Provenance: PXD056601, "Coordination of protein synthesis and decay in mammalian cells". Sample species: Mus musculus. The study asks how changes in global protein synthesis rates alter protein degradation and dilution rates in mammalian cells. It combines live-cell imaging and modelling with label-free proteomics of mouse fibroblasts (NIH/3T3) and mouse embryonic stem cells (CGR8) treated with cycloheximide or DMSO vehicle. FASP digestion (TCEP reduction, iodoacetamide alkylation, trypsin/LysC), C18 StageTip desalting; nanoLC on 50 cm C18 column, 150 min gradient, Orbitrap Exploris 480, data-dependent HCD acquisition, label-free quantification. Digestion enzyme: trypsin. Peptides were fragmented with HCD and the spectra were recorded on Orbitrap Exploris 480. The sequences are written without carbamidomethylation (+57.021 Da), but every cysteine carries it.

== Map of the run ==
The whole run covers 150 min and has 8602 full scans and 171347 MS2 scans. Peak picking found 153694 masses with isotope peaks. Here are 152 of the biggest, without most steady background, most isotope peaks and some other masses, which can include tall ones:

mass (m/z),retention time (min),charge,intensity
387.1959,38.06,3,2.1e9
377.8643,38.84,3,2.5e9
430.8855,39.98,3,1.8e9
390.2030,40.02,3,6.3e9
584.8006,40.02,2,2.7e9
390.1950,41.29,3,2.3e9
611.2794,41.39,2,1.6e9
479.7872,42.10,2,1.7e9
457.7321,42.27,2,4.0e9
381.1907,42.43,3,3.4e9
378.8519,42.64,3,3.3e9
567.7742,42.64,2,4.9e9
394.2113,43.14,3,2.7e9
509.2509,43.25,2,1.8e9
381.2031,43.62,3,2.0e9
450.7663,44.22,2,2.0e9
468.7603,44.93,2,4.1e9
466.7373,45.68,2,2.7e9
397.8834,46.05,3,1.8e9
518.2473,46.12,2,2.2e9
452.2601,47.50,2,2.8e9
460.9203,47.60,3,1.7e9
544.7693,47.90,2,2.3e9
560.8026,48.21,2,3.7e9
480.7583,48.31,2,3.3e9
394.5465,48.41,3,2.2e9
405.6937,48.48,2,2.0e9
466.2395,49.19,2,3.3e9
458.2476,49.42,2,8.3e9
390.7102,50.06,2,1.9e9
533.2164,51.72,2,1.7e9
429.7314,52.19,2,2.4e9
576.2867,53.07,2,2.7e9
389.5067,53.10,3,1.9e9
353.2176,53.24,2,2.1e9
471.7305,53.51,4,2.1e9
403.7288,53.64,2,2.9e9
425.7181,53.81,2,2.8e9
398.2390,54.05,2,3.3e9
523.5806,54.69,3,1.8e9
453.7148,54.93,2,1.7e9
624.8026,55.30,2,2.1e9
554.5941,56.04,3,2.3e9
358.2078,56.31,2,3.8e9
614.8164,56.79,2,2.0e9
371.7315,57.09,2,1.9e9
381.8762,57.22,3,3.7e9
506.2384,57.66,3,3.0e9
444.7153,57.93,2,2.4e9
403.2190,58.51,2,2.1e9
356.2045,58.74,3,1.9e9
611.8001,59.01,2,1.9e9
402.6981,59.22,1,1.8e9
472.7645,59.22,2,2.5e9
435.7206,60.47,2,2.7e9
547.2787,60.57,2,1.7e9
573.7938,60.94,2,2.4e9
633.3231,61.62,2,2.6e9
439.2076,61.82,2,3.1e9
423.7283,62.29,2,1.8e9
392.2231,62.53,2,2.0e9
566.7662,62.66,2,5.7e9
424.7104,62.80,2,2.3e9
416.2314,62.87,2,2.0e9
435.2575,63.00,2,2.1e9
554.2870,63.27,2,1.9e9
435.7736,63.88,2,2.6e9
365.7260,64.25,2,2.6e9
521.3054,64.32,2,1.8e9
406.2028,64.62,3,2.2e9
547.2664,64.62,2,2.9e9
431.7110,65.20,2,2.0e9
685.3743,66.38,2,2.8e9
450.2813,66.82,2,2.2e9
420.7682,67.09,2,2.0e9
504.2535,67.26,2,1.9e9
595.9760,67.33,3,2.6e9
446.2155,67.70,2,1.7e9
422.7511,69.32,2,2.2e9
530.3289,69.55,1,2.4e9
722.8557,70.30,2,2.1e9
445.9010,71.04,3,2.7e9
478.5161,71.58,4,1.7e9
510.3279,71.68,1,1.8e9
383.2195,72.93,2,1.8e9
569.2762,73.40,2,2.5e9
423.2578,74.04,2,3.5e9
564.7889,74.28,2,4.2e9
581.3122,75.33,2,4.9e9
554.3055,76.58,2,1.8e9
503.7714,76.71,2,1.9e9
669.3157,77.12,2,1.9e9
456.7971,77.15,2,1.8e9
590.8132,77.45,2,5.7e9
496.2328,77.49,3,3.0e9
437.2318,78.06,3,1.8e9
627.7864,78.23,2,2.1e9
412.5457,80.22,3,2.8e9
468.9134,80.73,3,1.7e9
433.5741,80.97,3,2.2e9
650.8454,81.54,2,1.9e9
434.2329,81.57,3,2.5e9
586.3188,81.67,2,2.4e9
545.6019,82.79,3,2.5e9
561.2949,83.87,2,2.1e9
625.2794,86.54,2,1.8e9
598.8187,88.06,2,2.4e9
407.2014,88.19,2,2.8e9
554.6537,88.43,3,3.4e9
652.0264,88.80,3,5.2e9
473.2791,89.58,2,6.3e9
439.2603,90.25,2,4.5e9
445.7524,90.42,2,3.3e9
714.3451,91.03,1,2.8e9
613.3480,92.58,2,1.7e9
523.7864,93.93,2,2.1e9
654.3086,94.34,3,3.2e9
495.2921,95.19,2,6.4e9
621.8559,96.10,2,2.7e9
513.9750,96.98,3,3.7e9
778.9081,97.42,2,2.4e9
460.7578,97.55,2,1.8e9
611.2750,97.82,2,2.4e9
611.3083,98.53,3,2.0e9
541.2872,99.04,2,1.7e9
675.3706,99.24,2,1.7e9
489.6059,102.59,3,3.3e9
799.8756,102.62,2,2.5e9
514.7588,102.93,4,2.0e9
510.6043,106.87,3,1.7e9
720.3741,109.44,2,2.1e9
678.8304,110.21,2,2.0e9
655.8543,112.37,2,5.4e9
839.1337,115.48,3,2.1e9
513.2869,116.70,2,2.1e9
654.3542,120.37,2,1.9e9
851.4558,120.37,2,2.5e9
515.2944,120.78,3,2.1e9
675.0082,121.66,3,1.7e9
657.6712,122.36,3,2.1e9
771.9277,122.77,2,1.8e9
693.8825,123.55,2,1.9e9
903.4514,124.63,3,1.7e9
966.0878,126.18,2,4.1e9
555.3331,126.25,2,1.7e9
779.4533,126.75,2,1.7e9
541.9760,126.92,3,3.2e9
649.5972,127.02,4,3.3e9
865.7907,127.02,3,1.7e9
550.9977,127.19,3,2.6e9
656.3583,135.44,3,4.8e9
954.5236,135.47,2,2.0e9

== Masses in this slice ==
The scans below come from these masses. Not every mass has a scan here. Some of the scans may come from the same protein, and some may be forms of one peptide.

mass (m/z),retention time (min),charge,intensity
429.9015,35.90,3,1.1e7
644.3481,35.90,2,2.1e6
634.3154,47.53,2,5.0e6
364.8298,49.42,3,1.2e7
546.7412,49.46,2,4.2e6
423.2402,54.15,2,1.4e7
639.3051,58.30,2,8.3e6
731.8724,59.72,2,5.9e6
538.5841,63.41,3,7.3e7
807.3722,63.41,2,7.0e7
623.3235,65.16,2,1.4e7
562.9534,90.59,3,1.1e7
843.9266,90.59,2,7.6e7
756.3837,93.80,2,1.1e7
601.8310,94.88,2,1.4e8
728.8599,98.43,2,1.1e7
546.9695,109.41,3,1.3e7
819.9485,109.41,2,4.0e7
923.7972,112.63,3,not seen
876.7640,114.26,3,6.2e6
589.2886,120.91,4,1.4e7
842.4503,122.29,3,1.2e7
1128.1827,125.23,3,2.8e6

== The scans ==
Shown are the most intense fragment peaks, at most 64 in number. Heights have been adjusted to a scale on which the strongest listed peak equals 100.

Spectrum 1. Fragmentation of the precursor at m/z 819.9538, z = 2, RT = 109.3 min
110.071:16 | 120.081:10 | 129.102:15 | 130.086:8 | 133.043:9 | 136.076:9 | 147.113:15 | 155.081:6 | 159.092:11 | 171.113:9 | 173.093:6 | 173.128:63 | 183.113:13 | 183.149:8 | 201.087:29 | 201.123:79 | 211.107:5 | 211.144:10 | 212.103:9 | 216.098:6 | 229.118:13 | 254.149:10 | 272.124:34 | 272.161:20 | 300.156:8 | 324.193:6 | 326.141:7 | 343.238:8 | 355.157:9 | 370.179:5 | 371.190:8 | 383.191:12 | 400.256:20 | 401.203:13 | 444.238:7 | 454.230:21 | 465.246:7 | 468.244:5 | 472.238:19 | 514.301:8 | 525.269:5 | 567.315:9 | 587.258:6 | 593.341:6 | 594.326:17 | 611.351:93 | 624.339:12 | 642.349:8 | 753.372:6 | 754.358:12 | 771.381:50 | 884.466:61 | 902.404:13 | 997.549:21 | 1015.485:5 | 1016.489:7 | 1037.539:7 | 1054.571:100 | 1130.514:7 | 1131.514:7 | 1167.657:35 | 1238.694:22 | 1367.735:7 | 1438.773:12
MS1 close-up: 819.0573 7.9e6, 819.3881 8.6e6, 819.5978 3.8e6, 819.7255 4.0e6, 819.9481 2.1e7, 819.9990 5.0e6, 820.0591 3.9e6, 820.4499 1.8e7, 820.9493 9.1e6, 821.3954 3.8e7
Top candidate: TVAEALGILCPNGPVK (prob. 0.90)
Source protein: Beta-galactosidase (Glb1, P23780)
Annotated peaks: 1054.571 y10; 611.351 y6; 201.123 b2; 173.128 a2; 884.466 y8; 771.381 y7; 1167.657 y11; 272.124 int. AEA; 201.087 int. AE; 1238.694 y12; 454.230 b5-H2O; 997.549 y9; 272.161 b3; 400.256 y4; 472.238 b5; 594.326 y6-NH3; 129.102 y1-H2O; 147.113 y1; 401.203 b4; 183.113 b2-H2O; 754.358 y7-NH3; 624.339 b7-H2O; 383.191 b4-H2O; 1438.773 y14; 254.149 b3-H2O; 171.113 int. VA; 133.043 imm. C(cam); 212.103 int. PN; 567.315 b6-H2O; 300.156 int. VAE; 130.086 y1-NH3; 514.301 y5; 371.190 int. VAEA; 642.349 b7; 1367.735 y13; 1037.539 y10-NH3; 465.246 int. PNGPV; 155.081 int. GP; 173.093 int. AE-CO
Probably mixed in: EVLGSSLPNNWQDISLDDGHMK (3+, m/z 819.05): 229.118 b2; 587.258 y5; 902.404 y8; 1015.485 y9; 1130.514 y10

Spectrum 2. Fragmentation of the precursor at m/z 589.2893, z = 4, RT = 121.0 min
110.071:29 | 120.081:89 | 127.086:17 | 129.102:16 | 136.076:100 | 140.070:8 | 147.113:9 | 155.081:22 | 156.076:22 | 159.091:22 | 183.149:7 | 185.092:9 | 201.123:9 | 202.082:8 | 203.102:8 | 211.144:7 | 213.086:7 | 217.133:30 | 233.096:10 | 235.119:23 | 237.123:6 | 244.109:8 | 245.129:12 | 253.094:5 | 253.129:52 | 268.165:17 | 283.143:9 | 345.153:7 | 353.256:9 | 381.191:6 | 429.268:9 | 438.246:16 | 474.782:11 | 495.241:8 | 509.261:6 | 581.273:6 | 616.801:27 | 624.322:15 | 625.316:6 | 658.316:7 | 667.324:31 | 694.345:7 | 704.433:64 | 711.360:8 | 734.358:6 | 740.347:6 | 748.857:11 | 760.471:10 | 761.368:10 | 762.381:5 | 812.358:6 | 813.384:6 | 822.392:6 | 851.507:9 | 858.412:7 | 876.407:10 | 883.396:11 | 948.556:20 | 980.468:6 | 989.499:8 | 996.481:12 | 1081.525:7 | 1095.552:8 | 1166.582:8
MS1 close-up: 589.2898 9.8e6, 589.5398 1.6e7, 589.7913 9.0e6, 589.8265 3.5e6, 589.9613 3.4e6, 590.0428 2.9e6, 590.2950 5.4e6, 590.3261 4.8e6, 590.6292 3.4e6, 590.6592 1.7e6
Top candidate: GPLINSEFYTGWLDHWGKPH (prob. 0.99)
Source protein: Beta-galactosidase (Glb1, P23780)
Annotated peaks: 136.076 imm. Y; 120.081 imm. F; 253.129 y2; 667.324 y11++; 110.071 imm. H; 616.801 y10++; 235.119 y2-H2O; 159.091 imm. W; 155.081 b2; 156.076 y1; 268.165 b3; 127.086 a2; 438.246 y4; 624.322 y5; 748.857 y12++; 876.407 y7; 244.109 int. GW; 711.360 b7; 989.499 y8; 202.082 int. NS; 345.153 int. TGW; 183.149 int. PL-CO; 694.345 b7-NH3; 658.316 y11-H2O++; 211.144 int. PL; 813.384 y13-H2O++; 509.261 int. HWGK; 381.191 y6++; 740.347 y12-NH3++; 822.392 y13++; 253.094 int. DH

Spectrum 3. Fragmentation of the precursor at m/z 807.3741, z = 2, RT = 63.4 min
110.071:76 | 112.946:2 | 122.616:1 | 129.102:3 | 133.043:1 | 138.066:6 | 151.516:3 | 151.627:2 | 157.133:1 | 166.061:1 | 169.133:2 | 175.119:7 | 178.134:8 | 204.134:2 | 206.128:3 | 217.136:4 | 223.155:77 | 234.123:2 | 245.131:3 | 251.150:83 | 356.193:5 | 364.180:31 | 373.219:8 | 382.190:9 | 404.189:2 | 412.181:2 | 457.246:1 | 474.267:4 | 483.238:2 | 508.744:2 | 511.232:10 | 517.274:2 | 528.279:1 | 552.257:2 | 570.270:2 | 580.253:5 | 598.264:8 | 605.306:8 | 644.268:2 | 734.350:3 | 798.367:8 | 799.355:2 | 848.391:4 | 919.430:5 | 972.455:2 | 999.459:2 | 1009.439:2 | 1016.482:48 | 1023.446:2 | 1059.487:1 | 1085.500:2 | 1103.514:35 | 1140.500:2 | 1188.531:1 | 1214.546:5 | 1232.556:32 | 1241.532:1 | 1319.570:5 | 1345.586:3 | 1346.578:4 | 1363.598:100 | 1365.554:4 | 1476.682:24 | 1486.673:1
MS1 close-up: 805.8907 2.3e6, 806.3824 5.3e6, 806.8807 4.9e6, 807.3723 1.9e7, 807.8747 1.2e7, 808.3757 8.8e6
Top candidate: HLMESPANEMTPTR (prob. 0.99)
Source protein: Cytosol aminopeptidase (Lap3, Q9CPY7)
Annotated peaks: 1363.598 y12; 251.150 b2; 223.155 a2; 110.071 imm. H; 1016.482 y9; 1103.514 y10; 1232.556 y11; 364.180 b3-H2O; 1476.682 y13; 511.232 b4; 382.190 b3; 373.219 y3; 798.367 precursor-H2O++; 605.306 y5; 598.264 b5; 175.119 y1; 356.193 y3-NH3; 1214.546 y11-H2O; 580.253 b5-H2O; 919.430 y8; 474.267 y4; 848.391 y7; 1346.578 y12-NH3; 217.136 int. LM-CO; 734.350 y6; 1345.586 y12-H2O; 245.131 int. LM; 483.238 a4; 999.459 y9-NH3; 570.270 a5; 508.744 y9++; 552.257 y10++; 1085.500 y10-H2O; 412.181 int. PANE; 1009.439 b9; 644.268 int. PANEMT; 1241.532 b11

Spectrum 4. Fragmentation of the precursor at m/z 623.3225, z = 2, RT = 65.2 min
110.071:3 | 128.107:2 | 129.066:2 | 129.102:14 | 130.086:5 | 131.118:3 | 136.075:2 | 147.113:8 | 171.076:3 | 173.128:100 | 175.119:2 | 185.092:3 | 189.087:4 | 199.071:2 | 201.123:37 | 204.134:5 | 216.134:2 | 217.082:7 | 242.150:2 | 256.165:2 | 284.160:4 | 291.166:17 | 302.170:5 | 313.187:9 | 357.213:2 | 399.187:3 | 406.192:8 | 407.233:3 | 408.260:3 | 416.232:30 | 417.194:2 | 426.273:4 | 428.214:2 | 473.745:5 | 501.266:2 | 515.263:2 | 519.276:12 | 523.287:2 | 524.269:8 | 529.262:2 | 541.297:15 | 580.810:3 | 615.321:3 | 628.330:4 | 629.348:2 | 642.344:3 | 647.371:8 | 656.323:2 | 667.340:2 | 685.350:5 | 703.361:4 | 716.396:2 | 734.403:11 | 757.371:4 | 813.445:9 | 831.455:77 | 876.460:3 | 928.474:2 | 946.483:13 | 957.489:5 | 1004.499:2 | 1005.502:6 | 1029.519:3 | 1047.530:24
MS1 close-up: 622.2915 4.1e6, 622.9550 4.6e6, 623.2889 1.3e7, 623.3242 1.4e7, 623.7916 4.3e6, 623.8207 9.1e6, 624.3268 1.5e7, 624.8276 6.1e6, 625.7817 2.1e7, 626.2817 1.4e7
Top candidate: LQEADQVLSSR (prob. 0.45)
Source protein: Golgin subfamily A member 5 (Golga5, Q9QYE6), if the peptide is right
Annotated peaks: 242.150 b2; 1004.499 y9; 175.119 y1

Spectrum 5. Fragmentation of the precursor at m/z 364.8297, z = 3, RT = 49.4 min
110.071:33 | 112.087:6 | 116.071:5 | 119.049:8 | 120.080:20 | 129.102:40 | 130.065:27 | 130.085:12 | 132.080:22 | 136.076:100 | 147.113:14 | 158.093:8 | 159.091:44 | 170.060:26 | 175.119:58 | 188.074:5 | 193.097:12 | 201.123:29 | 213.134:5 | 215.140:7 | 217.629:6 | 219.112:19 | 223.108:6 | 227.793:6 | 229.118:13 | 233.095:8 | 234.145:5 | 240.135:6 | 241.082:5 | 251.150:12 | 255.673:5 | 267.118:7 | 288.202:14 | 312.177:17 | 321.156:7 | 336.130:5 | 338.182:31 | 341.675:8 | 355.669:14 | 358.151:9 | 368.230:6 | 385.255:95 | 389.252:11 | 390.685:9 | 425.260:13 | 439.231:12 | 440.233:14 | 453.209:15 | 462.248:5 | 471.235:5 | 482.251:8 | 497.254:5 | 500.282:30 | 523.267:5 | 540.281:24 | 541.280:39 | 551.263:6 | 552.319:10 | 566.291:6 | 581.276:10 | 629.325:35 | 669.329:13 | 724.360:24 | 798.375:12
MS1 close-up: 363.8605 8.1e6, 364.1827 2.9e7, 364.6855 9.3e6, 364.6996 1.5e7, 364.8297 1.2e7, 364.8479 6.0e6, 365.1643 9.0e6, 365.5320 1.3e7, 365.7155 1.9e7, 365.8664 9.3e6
Top candidate: YMEEDLHR (prob. 0.99)
Source protein: Golgin subfamily A member 5 (Golga5, Q9QYE6)
Annotated peaks: 136.076 imm. Y; 175.119 y1; 110.071 imm. H; 540.281 y4; 312.177 y2; 425.260 y3; 669.329 y5; 798.375 y6; 390.685 y6-H2O++; 158.093 y1-NH3; 267.118 a2; 112.087 imm. R-NH3; 523.267 y4-NH3; 213.134 y3++

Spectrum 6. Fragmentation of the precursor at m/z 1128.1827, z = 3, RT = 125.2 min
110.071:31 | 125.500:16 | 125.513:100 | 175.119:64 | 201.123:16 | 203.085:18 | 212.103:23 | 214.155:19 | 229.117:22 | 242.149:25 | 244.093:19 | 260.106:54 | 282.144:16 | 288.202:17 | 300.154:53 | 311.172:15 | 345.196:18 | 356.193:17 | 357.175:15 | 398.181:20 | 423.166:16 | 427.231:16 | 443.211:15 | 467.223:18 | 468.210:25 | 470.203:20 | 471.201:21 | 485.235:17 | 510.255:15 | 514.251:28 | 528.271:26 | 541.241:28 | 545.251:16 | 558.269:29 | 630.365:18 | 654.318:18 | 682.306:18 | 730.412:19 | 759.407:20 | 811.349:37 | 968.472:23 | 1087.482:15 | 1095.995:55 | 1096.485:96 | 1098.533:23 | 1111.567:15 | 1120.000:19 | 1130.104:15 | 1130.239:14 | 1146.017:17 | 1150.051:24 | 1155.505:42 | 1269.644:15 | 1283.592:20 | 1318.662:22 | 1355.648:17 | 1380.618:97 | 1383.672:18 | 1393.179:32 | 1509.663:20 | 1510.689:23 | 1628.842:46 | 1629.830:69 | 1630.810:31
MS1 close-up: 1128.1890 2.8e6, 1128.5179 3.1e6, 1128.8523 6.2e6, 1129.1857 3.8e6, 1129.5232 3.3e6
Top candidate: MAGLNAIQMYVPWNFHEPQPGQYEFSGDR (prob. 0.90)
Source protein: Beta-galactosidase (Glb1, P23780)
Annotated peaks: 1380.618 y12; 175.119 y1; 260.106 b3; 1155.505 y10; 811.349 int. PWNFHE; 110.071 imm. H; 558.269 b6; 541.241 b6-NH3; 242.149 int. AGL; 1509.663 y13; 470.203 b5-NH3; 398.181 int. PWN; 203.085 b2; 682.306 int. PWNFH; 356.193 int. AGLN; 545.251 int. PWNF; 427.231 int. NAIQ

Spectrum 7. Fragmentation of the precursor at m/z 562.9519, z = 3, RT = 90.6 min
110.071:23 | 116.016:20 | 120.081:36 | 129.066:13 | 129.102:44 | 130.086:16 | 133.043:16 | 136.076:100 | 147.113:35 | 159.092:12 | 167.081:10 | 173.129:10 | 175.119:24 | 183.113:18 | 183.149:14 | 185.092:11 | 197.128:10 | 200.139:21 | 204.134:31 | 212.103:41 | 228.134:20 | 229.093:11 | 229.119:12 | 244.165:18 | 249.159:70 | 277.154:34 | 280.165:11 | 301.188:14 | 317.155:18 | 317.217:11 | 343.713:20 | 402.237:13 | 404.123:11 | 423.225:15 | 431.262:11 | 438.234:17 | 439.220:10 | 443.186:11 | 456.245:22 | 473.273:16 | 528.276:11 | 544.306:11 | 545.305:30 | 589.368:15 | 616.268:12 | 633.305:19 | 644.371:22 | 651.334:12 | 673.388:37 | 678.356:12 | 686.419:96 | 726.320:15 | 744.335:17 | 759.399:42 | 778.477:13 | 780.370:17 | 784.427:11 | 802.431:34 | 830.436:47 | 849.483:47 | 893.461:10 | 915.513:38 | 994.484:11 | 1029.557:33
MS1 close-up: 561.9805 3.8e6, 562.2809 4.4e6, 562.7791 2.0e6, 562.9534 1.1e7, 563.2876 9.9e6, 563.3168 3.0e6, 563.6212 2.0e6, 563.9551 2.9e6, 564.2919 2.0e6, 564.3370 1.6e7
Top candidate: QVIDCQLADVNNLGK (prob. 0.99)
Source protein: Cytosol aminopeptidase (Lap3, Q9CPY7)
Annotated peaks: 830.436 y8; 129.102 y1-H2O; 759.399 y7; 147.113 y1; 204.134 y2; 545.305 y5; 456.245 b4; 644.371 y6; 200.139 a2; 228.134 b2; 438.234 b4-H2O; 744.335 b6; 133.043 imm. C(cam); 130.086 y1-NH3; 726.320 b6-H2O; 317.217 y3; 431.262 y4; 404.123 int. DCQ; 528.276 y5-NH3; 443.186 int. DVNN; 439.220 b4-NH3

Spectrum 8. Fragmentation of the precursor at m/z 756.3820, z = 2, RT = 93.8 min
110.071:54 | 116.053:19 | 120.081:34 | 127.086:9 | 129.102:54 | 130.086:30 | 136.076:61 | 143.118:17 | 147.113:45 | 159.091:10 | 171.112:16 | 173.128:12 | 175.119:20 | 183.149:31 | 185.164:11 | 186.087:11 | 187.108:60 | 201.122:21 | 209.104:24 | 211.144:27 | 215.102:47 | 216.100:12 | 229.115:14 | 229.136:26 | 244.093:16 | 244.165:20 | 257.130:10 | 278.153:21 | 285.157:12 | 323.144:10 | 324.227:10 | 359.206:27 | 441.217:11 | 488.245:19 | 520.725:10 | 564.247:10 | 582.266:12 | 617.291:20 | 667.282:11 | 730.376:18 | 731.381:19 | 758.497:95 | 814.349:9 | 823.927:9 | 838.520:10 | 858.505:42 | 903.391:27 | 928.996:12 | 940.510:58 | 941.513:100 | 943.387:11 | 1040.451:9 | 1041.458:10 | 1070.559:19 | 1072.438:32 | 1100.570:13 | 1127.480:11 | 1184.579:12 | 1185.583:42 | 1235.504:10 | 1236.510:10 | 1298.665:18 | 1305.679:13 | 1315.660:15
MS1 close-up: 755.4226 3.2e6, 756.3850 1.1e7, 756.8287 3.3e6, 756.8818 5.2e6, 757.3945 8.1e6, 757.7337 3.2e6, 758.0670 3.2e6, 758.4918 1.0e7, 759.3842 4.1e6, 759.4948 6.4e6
Top candidate: DVIDEPIIEEPSR (prob. 0.99)
Source protein: Double-strand-break repair protein rad21 homolog (Rad21, Q61550)
Annotated peaks: 187.108 a2; 940.510 y8; 215.102 b2; 359.206 y3; 175.119 y1; 617.291 y5; 488.245 y4; 730.376 y6; 1184.579 y10

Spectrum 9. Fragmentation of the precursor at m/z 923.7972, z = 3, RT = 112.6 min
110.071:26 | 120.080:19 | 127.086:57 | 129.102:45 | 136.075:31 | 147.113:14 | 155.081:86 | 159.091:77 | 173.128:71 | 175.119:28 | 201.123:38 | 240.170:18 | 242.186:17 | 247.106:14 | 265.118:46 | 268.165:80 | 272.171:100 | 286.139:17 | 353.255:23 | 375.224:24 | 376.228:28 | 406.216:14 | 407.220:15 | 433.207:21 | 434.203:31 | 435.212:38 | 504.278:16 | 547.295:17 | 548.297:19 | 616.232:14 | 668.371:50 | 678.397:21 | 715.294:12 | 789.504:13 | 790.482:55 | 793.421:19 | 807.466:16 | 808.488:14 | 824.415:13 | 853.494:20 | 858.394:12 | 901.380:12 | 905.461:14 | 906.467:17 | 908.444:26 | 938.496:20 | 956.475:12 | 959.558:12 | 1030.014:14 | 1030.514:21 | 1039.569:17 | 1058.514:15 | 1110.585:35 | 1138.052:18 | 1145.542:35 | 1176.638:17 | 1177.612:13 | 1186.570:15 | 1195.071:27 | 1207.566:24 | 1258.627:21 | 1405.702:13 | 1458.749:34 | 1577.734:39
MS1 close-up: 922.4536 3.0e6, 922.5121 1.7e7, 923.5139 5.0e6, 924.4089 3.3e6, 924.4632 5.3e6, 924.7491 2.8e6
Relative to scan 2, the neutral mass is about 415.24 Da heavier. Recurring here: that scan's b2 and b3. Moved by the same mass, divided by the ion's charge: that scan's y2 to 668.371 (y6 here), y4 to 853.494 (y8 here), y5 to 1039.569 (y9 here), y10++ to 824.415 (y14++ here), y12++ to 956.475 (y16++ here).
Top candidate: GPLINSEFYTGWLDHWGKPHSTVK (prob. 0.99)
Source protein: Beta-galactosidase (Glb1, P23780)
Annotated peaks: 155.081 b2; 268.165 b3; 159.091 imm. W; 127.086 a2; 668.371 y6; 129.102 y1-H2O; 136.075 imm. Y; 1195.071 y20++; 110.071 imm. H; 1030.514 y17++ M+1; 853.494 y8; 120.080 imm. F; 240.170 a3; 1138.052 y19++; 1176.638 y10; 1039.569 y9; 1186.570 y20-NH3++; 147.113 y1; 1030.014 y17++; 824.415 y14++; 956.475 y16++

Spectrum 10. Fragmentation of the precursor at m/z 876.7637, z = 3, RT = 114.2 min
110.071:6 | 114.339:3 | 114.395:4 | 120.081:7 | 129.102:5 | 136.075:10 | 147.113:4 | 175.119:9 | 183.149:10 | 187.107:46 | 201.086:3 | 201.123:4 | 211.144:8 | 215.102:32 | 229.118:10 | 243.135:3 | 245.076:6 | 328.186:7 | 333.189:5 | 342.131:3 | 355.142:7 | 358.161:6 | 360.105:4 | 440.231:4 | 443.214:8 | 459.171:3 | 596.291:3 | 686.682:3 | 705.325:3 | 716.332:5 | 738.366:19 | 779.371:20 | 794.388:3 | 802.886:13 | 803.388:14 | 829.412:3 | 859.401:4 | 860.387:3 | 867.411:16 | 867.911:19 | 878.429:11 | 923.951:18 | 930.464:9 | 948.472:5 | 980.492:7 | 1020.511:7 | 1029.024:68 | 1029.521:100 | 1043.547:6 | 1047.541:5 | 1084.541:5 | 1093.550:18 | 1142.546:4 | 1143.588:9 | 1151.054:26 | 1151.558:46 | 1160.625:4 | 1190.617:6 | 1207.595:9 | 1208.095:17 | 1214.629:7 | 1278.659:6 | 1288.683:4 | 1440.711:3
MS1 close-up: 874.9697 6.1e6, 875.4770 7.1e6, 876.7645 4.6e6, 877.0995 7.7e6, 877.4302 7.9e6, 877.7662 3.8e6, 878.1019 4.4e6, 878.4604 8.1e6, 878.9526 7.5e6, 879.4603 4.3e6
Top candidate: DVIDEPIIEEPSRLQDSVMEASR (prob. 0.99)
Source protein: Double-strand-break repair protein rad21 homolog (Rad21, Q61550)
Annotated peaks: 1029.521 y18++ M+1; 1029.024 y18++; 1151.558 y20++ M+1; 187.107 a2; 215.102 b2; 1151.054 y20++; 779.371 y7; 867.911 y15++ M+1; 738.366 y13++; 923.951 y16++; 1093.550 y19++; 1208.095 y21++ M+1; 867.411 y15++; 803.388 y14++ M+1; 802.886 y14++; 229.118 int. ID; 183.149 int. PI-CO; 175.119 y1; 1207.595 y21++; 211.144 int. PI; 443.214 b4; 1020.511 y18-NH3++; 980.492 y17++; 328.186 b3; 358.161 int. IDE; 245.076 int. DE; 333.189 y3; 1084.541 y19-H2O++; 201.123 int. ID-CO; 1142.546 y20-NH3++; 243.135 int. IE; 342.131 int. DEP; 201.086 int. EA

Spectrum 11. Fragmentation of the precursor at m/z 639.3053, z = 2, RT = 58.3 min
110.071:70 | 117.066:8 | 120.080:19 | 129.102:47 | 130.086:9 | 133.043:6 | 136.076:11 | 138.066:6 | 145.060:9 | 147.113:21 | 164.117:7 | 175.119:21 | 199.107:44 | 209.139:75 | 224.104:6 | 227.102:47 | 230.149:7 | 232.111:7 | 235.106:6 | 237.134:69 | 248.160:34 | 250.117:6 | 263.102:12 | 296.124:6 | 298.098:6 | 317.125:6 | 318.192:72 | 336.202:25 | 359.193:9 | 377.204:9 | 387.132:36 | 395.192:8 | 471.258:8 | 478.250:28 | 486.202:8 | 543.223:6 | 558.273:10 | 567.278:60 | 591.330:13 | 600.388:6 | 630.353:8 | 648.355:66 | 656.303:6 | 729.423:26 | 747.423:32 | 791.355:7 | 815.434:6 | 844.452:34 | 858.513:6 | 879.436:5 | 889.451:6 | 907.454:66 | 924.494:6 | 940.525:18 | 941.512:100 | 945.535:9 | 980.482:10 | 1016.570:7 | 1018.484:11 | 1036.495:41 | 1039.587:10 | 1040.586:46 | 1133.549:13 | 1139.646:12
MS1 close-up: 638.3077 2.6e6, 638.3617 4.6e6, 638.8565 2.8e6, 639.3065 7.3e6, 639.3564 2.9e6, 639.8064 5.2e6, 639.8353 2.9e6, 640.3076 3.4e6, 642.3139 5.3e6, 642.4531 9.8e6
Top candidate: GSPECVGLTETK (prob. 0.99)
Source protein: Stromal interaction molecule 2 (Stim2, P83093)
Annotated peaks: 907.454 y8; 648.355 y6; 567.278 y10++; 129.102 y1-H2O; 1036.495 y9; 387.132 int. PEC; 248.160 y2; 747.423 y7; 478.250 y4; 147.113 y1; 1133.549 y10; 591.330 y5; 1018.484 y9-H2O; 558.273 y10-H2O++; 130.086 y1-NH3; 359.193 y3-H2O; 377.204 y3; 145.060 b2; 117.066 a2; 486.202 int. PECV; 230.149 y2-H2O; 889.451 y8-H2O; 317.125 int. CVG; 543.223 int. PECVG; 656.303 int. PECVGL; 133.043 imm. C(cam); 224.104 b3-H2O
Probably mixed in: HVVPNEVVVQR (2+, m/z 638.36): 175.119 y1; 237.134 b2; 336.202 b3; 729.423 y6; 940.525 y8; 1039.587 y9

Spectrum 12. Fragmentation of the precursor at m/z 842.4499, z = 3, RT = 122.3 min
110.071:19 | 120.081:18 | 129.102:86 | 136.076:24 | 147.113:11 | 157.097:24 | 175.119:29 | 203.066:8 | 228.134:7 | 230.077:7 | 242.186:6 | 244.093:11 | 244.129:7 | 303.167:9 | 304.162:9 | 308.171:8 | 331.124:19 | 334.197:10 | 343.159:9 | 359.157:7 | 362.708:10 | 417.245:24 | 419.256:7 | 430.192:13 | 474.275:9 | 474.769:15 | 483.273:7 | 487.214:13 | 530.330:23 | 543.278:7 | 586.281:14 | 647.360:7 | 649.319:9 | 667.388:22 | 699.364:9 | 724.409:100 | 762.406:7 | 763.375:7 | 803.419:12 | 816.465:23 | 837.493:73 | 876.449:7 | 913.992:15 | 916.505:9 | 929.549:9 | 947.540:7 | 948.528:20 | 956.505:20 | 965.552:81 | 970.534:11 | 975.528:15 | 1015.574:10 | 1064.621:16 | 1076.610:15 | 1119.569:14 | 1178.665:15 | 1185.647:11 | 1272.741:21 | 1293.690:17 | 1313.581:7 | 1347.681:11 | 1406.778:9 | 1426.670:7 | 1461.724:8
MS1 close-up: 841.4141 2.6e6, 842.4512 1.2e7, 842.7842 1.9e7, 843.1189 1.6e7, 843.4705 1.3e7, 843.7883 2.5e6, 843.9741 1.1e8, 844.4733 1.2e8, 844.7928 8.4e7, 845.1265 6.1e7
Top candidate: GVSDQVLKEYLDNVQLGHILER (prob. 0.99)
Source protein: a variant or close relative of ATP-binding cassette sub-family D member 3 (Abcd3, P55096)
Annotated peaks: 724.409 y6; 129.102 a2; 965.552 y8; 837.493 y7; 175.119 y1; 157.097 b2; 417.245 y3; 136.076 imm. Y; 530.330 y4; 667.388 y5; 956.505 b9; 948.528 y8-NH3; 331.124 int. SDQ; 110.071 imm. H; 1293.690 y11; 1064.621 y9; 1178.665 y10; 913.992 y15++; 474.769 y8-NH3++; 586.281 b6; 1119.569 b10; 487.214 b5; 430.192 int. VSDQ; 244.093 int. DQ; 970.534 y16++; 1347.681 b12; 334.197 y5++; 362.708 y6++; 699.364 b7; 474.275 y8-H2O++; 343.159 int. DQV; 304.162 y2; 1406.778 y12; 1461.724 b13; 203.066 int. SD; 308.171 int. LGH; 244.129 b3; 228.134 int. QV; 230.077 int. DN; 359.157 b4; 947.540 y8-H2O; 242.186 int. LK

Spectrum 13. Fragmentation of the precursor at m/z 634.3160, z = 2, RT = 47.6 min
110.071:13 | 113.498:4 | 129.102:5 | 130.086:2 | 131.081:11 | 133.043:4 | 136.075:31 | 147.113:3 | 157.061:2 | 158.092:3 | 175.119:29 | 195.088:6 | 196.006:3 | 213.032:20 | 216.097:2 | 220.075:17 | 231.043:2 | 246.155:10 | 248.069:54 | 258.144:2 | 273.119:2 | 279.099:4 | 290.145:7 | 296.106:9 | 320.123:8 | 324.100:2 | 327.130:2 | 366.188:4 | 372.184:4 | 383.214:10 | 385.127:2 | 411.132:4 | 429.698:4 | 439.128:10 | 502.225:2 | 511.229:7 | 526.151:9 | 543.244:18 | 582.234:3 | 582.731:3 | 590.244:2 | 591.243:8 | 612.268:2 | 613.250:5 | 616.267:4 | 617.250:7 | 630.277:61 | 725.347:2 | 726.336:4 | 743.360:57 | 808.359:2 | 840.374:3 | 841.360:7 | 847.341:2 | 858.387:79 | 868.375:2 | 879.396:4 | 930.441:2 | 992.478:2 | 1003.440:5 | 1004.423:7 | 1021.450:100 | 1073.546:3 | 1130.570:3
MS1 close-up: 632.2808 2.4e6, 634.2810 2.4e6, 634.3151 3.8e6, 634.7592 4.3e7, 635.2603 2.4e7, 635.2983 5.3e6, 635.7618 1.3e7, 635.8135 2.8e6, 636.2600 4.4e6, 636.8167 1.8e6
Top candidate: HGPSSNVEALEK (prob. 0.90)
Source protein: Serine/threonine-protein kinase Nek3 (Nek3, Q9R0A5)
Annotated peaks: 110.071 imm. H; 195.088 b2; 129.102 y1-H2O; 879.396 b9; 147.113 y1; 1073.546 y10; 1130.570 y11; 808.359 b8; 258.144 y2-H2O; 130.086 y1-NH3; 992.478 b10

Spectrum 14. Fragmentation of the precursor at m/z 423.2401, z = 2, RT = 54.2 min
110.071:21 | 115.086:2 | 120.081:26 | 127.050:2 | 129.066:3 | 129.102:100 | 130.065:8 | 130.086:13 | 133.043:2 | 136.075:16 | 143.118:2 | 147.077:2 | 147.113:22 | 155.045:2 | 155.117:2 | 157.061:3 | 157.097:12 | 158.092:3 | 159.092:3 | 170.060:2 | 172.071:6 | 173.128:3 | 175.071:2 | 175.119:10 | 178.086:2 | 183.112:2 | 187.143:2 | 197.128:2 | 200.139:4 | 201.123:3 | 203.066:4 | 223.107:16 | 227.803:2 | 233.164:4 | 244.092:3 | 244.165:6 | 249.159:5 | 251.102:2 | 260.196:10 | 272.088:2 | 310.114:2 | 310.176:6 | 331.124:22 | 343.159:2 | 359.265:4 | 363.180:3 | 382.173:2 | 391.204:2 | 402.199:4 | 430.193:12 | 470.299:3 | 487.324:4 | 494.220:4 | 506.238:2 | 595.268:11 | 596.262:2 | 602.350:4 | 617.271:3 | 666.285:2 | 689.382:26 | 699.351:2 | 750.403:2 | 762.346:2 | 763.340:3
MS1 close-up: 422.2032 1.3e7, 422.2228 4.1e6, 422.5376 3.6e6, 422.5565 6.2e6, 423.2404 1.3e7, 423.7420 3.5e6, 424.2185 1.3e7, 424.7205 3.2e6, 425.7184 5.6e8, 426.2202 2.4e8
Top candidate: GVSDQVLK (prob. 0.99)
Source protein: a variant or close relative of ATP-binding cassette sub-family D member 3 (Abcd3, P55096)
Annotated peaks: 129.102 a2; 689.382 y6; 331.124 int. SDQ; 147.113 y1; 130.086 y1-NH3; 430.193 int. VSDQ; 157.097 b2; 260.196 y2; 244.165 y4++; 359.265 y3; 487.324 y4; 203.066 int. SD; 602.350 y5; 470.299 y4-NH3; 244.092 int. DQ; 175.071 int. SD-CO; 343.159 int. DQV

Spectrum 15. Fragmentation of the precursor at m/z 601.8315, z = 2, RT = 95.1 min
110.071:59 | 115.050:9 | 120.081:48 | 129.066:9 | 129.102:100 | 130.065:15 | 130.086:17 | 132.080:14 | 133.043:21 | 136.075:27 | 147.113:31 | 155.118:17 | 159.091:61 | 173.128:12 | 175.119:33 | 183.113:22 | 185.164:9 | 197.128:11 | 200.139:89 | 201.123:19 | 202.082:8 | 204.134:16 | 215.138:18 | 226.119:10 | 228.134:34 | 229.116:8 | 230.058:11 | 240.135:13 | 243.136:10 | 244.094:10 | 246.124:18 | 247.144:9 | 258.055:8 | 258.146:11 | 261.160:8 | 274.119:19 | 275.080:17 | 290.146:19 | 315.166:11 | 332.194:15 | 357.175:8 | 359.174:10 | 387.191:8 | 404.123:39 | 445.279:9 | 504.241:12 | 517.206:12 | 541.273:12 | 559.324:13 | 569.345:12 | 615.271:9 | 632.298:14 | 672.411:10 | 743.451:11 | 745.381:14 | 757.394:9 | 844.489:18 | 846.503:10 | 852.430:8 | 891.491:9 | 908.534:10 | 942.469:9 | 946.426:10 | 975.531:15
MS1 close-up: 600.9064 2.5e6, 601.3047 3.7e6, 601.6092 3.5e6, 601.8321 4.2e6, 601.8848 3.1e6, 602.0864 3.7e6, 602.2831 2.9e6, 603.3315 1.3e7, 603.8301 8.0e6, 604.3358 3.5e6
Top candidate: NLMTALNIQGK (prob. 0.99)
Source protein: a variant or close relative of Beta-galactosidase (Glb1, P23780)
Annotated peaks: 129.102 y1-H2O; 200.139 a2; 228.134 b2; 147.113 y1; 844.489 y8; 130.086 y1-NH3; 204.134 y2; 975.531 y9; 332.194 y3; 559.324 y5; 315.166 y3-NH3; 743.451 y7; 359.174 b3; 672.411 y6; 445.279 y4

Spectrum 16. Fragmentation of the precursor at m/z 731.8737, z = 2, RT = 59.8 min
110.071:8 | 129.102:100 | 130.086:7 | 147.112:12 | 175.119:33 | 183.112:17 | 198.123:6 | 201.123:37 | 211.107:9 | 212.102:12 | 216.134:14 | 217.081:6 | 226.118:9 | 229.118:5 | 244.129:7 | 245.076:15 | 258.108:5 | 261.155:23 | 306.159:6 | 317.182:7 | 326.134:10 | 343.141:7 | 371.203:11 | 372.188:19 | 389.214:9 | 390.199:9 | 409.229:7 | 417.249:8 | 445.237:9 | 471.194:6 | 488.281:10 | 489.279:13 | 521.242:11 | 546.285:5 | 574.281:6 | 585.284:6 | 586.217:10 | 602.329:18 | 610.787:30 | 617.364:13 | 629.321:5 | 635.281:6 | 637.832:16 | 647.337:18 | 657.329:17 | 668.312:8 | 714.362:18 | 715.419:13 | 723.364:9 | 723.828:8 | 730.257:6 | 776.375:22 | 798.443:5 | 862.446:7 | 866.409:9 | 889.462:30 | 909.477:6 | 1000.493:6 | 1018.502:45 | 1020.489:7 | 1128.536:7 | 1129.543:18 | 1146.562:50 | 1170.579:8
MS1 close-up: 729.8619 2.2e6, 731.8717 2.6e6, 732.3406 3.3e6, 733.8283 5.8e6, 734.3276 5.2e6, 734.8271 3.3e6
Top candidate: TSKQELETELER (prob. 0.99)
Source protein: Golgin subfamily A member 5 (Golga5, Q9QYE6)
Annotated peaks: 1146.562 y9; 1018.502 y8; 175.119 y1; 889.462 y7; 776.375 y6; 647.337 y5; 1129.543 y9-NH3; 637.832 y10++; 723.364 precursor-NH3++; 445.237 b4; 417.249 y3; 317.182 b3; 574.281 b5; 1000.493 y8-H2O; 629.321 y5-H2O; 546.285 y4
Probably mixed in: EVDEQM[Oxidation]LNVQNK (2+, m/z 731.85): 147.112 y1; 229.118 b2; 261.155 y2; 389.214 y3; 488.281 y4; 602.329 y5; 862.446 y7

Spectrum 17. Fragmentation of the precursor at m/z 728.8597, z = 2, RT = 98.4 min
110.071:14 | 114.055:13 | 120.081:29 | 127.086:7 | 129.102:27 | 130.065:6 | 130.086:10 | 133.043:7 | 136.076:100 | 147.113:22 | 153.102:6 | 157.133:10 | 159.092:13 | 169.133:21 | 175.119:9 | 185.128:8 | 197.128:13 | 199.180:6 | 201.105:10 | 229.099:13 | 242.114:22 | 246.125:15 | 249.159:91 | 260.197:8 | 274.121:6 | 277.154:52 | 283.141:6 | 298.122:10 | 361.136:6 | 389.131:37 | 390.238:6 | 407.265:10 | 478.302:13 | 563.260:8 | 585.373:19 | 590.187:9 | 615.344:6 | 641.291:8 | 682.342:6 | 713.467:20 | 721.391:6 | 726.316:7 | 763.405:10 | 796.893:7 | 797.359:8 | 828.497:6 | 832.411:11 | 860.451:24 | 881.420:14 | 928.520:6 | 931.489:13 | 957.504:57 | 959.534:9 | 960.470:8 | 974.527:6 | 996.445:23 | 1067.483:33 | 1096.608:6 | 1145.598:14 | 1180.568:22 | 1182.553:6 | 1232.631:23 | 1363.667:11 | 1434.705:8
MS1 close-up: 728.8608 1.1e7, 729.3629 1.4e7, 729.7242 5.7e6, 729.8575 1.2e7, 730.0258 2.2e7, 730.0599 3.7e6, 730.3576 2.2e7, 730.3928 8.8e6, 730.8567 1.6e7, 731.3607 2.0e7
Top candidate: YLLADCNEAFIK (prob. 0.99)
Source protein: Double-strand-break repair protein rad21 homolog (Rad21, Q61550)
Annotated peaks: 136.076 imm. Y; 249.159 a2; 277.154 b2; 1067.483 y9; 120.081 imm. F; 129.102 y1-H2O; 996.445 y8; 147.113 y1; 1180.568 y10; 881.420 y7; 478.302 y4; 130.086 y1-NH3; 407.265 y3; 157.133 int. LA-CO; 260.197 y2; 185.128 int. LA; 133.043 imm. C(cam); 390.238 b3; 721.391 y6

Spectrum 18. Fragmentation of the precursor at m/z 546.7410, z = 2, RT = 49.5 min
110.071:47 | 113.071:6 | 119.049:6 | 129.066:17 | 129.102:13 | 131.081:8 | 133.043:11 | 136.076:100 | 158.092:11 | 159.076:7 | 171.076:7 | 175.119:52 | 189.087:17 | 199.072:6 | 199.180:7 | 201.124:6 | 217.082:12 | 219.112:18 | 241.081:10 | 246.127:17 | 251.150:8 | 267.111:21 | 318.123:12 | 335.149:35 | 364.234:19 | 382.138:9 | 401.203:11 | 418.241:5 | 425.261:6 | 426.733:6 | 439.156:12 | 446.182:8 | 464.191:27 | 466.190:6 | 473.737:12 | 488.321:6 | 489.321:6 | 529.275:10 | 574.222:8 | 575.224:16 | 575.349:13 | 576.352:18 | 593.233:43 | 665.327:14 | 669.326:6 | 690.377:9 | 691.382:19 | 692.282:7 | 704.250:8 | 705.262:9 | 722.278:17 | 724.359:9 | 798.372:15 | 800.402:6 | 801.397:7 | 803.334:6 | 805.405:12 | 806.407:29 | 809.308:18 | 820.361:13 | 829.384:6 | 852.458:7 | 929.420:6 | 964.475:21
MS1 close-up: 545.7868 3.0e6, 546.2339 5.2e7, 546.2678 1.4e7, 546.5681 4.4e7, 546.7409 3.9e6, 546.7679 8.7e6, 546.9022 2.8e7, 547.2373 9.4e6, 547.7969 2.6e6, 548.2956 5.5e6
Same neutral mass as scan 5, at another charge and at about the same time. The peaks in common include that scan's y1, y3, y5 and y6.
Top candidate: YMEEDLHR (prob. 0.99)
Source protein: Golgin subfamily A member 5 (Golga5, Q9QYE6)
Annotated peaks: 136.076 imm. Y; 175.119 y1; 110.071 imm. H; 798.372 y6; 158.092 y1-NH3; 425.261 y3; 669.326 y5; 929.420 y7
Probably mixed in: GAGTDDSTLVR (2+, m/z 546.27): 129.066 b2; 488.321 y4; 575.349 y5; 690.377 y6; 805.405 y7

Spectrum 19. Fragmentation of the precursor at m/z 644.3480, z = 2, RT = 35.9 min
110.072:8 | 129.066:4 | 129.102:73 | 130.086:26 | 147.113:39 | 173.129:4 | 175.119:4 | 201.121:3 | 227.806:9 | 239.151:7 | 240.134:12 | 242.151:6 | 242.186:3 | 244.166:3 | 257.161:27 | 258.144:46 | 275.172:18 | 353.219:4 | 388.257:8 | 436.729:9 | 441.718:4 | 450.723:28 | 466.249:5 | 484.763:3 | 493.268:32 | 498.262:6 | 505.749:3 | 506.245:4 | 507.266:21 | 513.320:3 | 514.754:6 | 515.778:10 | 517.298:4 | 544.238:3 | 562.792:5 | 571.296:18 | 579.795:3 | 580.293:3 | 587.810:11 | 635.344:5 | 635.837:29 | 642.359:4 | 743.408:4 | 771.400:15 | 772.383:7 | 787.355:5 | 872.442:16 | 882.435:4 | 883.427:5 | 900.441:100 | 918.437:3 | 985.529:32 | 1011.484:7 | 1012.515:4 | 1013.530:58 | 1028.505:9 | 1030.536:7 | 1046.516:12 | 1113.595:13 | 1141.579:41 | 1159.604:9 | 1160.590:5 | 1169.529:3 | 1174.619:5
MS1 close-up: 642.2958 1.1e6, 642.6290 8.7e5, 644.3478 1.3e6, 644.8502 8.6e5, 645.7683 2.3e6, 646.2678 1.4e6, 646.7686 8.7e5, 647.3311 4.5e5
Top candidate: IKDREEEIQK (prob. 0.99)
Source protein: Golgin subfamily A member 5 (Golga5, Q9QYE6)
Annotated peaks: 900.441 b7; 129.102 y1-H2O; 1013.530 b8; 258.144 y2-NH3; 1141.579 b9; 147.113 y1; 985.529 a8; 635.837 precursor-NH3++; 450.723 b7++; 257.161 y2-H2O; 130.086 y1-NH3; 507.266 b8++; 571.296 b9++; 275.172 y2; 771.400 b6; 1113.595 a9; 1046.516 y8; 587.810 y9++; 1028.505 y8-H2O; 388.257 y3; 514.754 y8-H2O++; 498.262 b8-H2O++; 242.151 int. IQ; 1174.619 y9; 562.792 b9-NH3++; 635.344 precursor-H2O++; 466.249 y7++; 883.427 b7-NH3; 517.298 y4; 882.435 b7-H2O; 642.359 b5; 441.718 b7-H2O++; 743.408 a6; 544.238 int. REEE; 242.186 b2; 513.320 b4

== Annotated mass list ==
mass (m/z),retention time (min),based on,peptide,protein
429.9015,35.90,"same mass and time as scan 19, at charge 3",IKDREEEIQK,Golga5
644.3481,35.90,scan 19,IKDREEEIQK,Golga5
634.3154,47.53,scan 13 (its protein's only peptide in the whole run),HGPSSNVEALEK,Nek3 (rests on one peptide)
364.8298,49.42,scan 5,YMEEDLHR,Golga5
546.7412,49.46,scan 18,YMEEDLHR,Golga5
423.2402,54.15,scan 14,GVSDQVLK,a variant or close relative of Abcd3
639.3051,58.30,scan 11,GSPECVGLTETK,Stim2
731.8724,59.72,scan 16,TSKQELETELER,Golga5
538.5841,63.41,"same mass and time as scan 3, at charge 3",HLMESPANEMTPTR,Lap3
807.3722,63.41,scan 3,HLMESPANEMTPTR,Lap3
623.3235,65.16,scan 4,LQEADQVLSSR (only a guess),"Golga5, if the peptide is right"
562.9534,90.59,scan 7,QVIDCQLADVNNLGK,Lap3
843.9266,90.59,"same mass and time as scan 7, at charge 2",QVIDCQLADVNNLGK,Lap3
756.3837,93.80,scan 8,DVIDEPIIEEPSR,Rad21
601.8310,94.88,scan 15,NLMTALNIQGK,a variant or close relative of Glb1
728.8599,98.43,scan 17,YLLADCNEAFIK,Rad21
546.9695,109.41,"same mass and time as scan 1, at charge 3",TVAEALGILCPNGPVK,Glb1
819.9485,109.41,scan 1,TVAEALGILCPNGPVK,Glb1
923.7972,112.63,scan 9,GPLINSEFYTGWLDHWGKPHSTVK,Glb1
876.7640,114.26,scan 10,DVIDEPIIEEPSRLQDSVMEASR,Rad21
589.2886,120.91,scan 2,GPLINSEFYTGWLDHWGKPH,Glb1
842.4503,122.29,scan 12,GVSDQVLKEYLDNVQLGHILER,a variant or close relative of Abcd3
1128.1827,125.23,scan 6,MAGLNAIQMYVPWNFHEPQPGQYEFSGDR,Glb1

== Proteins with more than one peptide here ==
- Scans 1, 2, 6, 9 and 15: 5 peptides of Beta-galactosidase (Glb1, P23780) or of its close relatives.
- Scans 3 and 7: 2 peptides of Cytosol aminopeptidase (Lap3, Q9CPY7). These scans cover residues 201-214 and 441-455 of its 519 residues.
- Scans 5, 16, 18 and 19: 3 peptides of Golgin subfamily A member 5 (Golga5, Q9QYE6). These scans cover residues 524-535, 542-549 and 558-567 of its 729 residues. Scan 4 may belong here too.
- Scans 8, 10 and 17: 3 peptides of Double-strand-break repair protein rad21 homolog (Rad21, Q61550). These scans cover residues 73-84 and 442-464 of its 635 residues.
- Scans 12 and 14: 2 peptides of ATP-binding cassette sub-family D member 3 (Abcd3, P55096) or of its close relatives.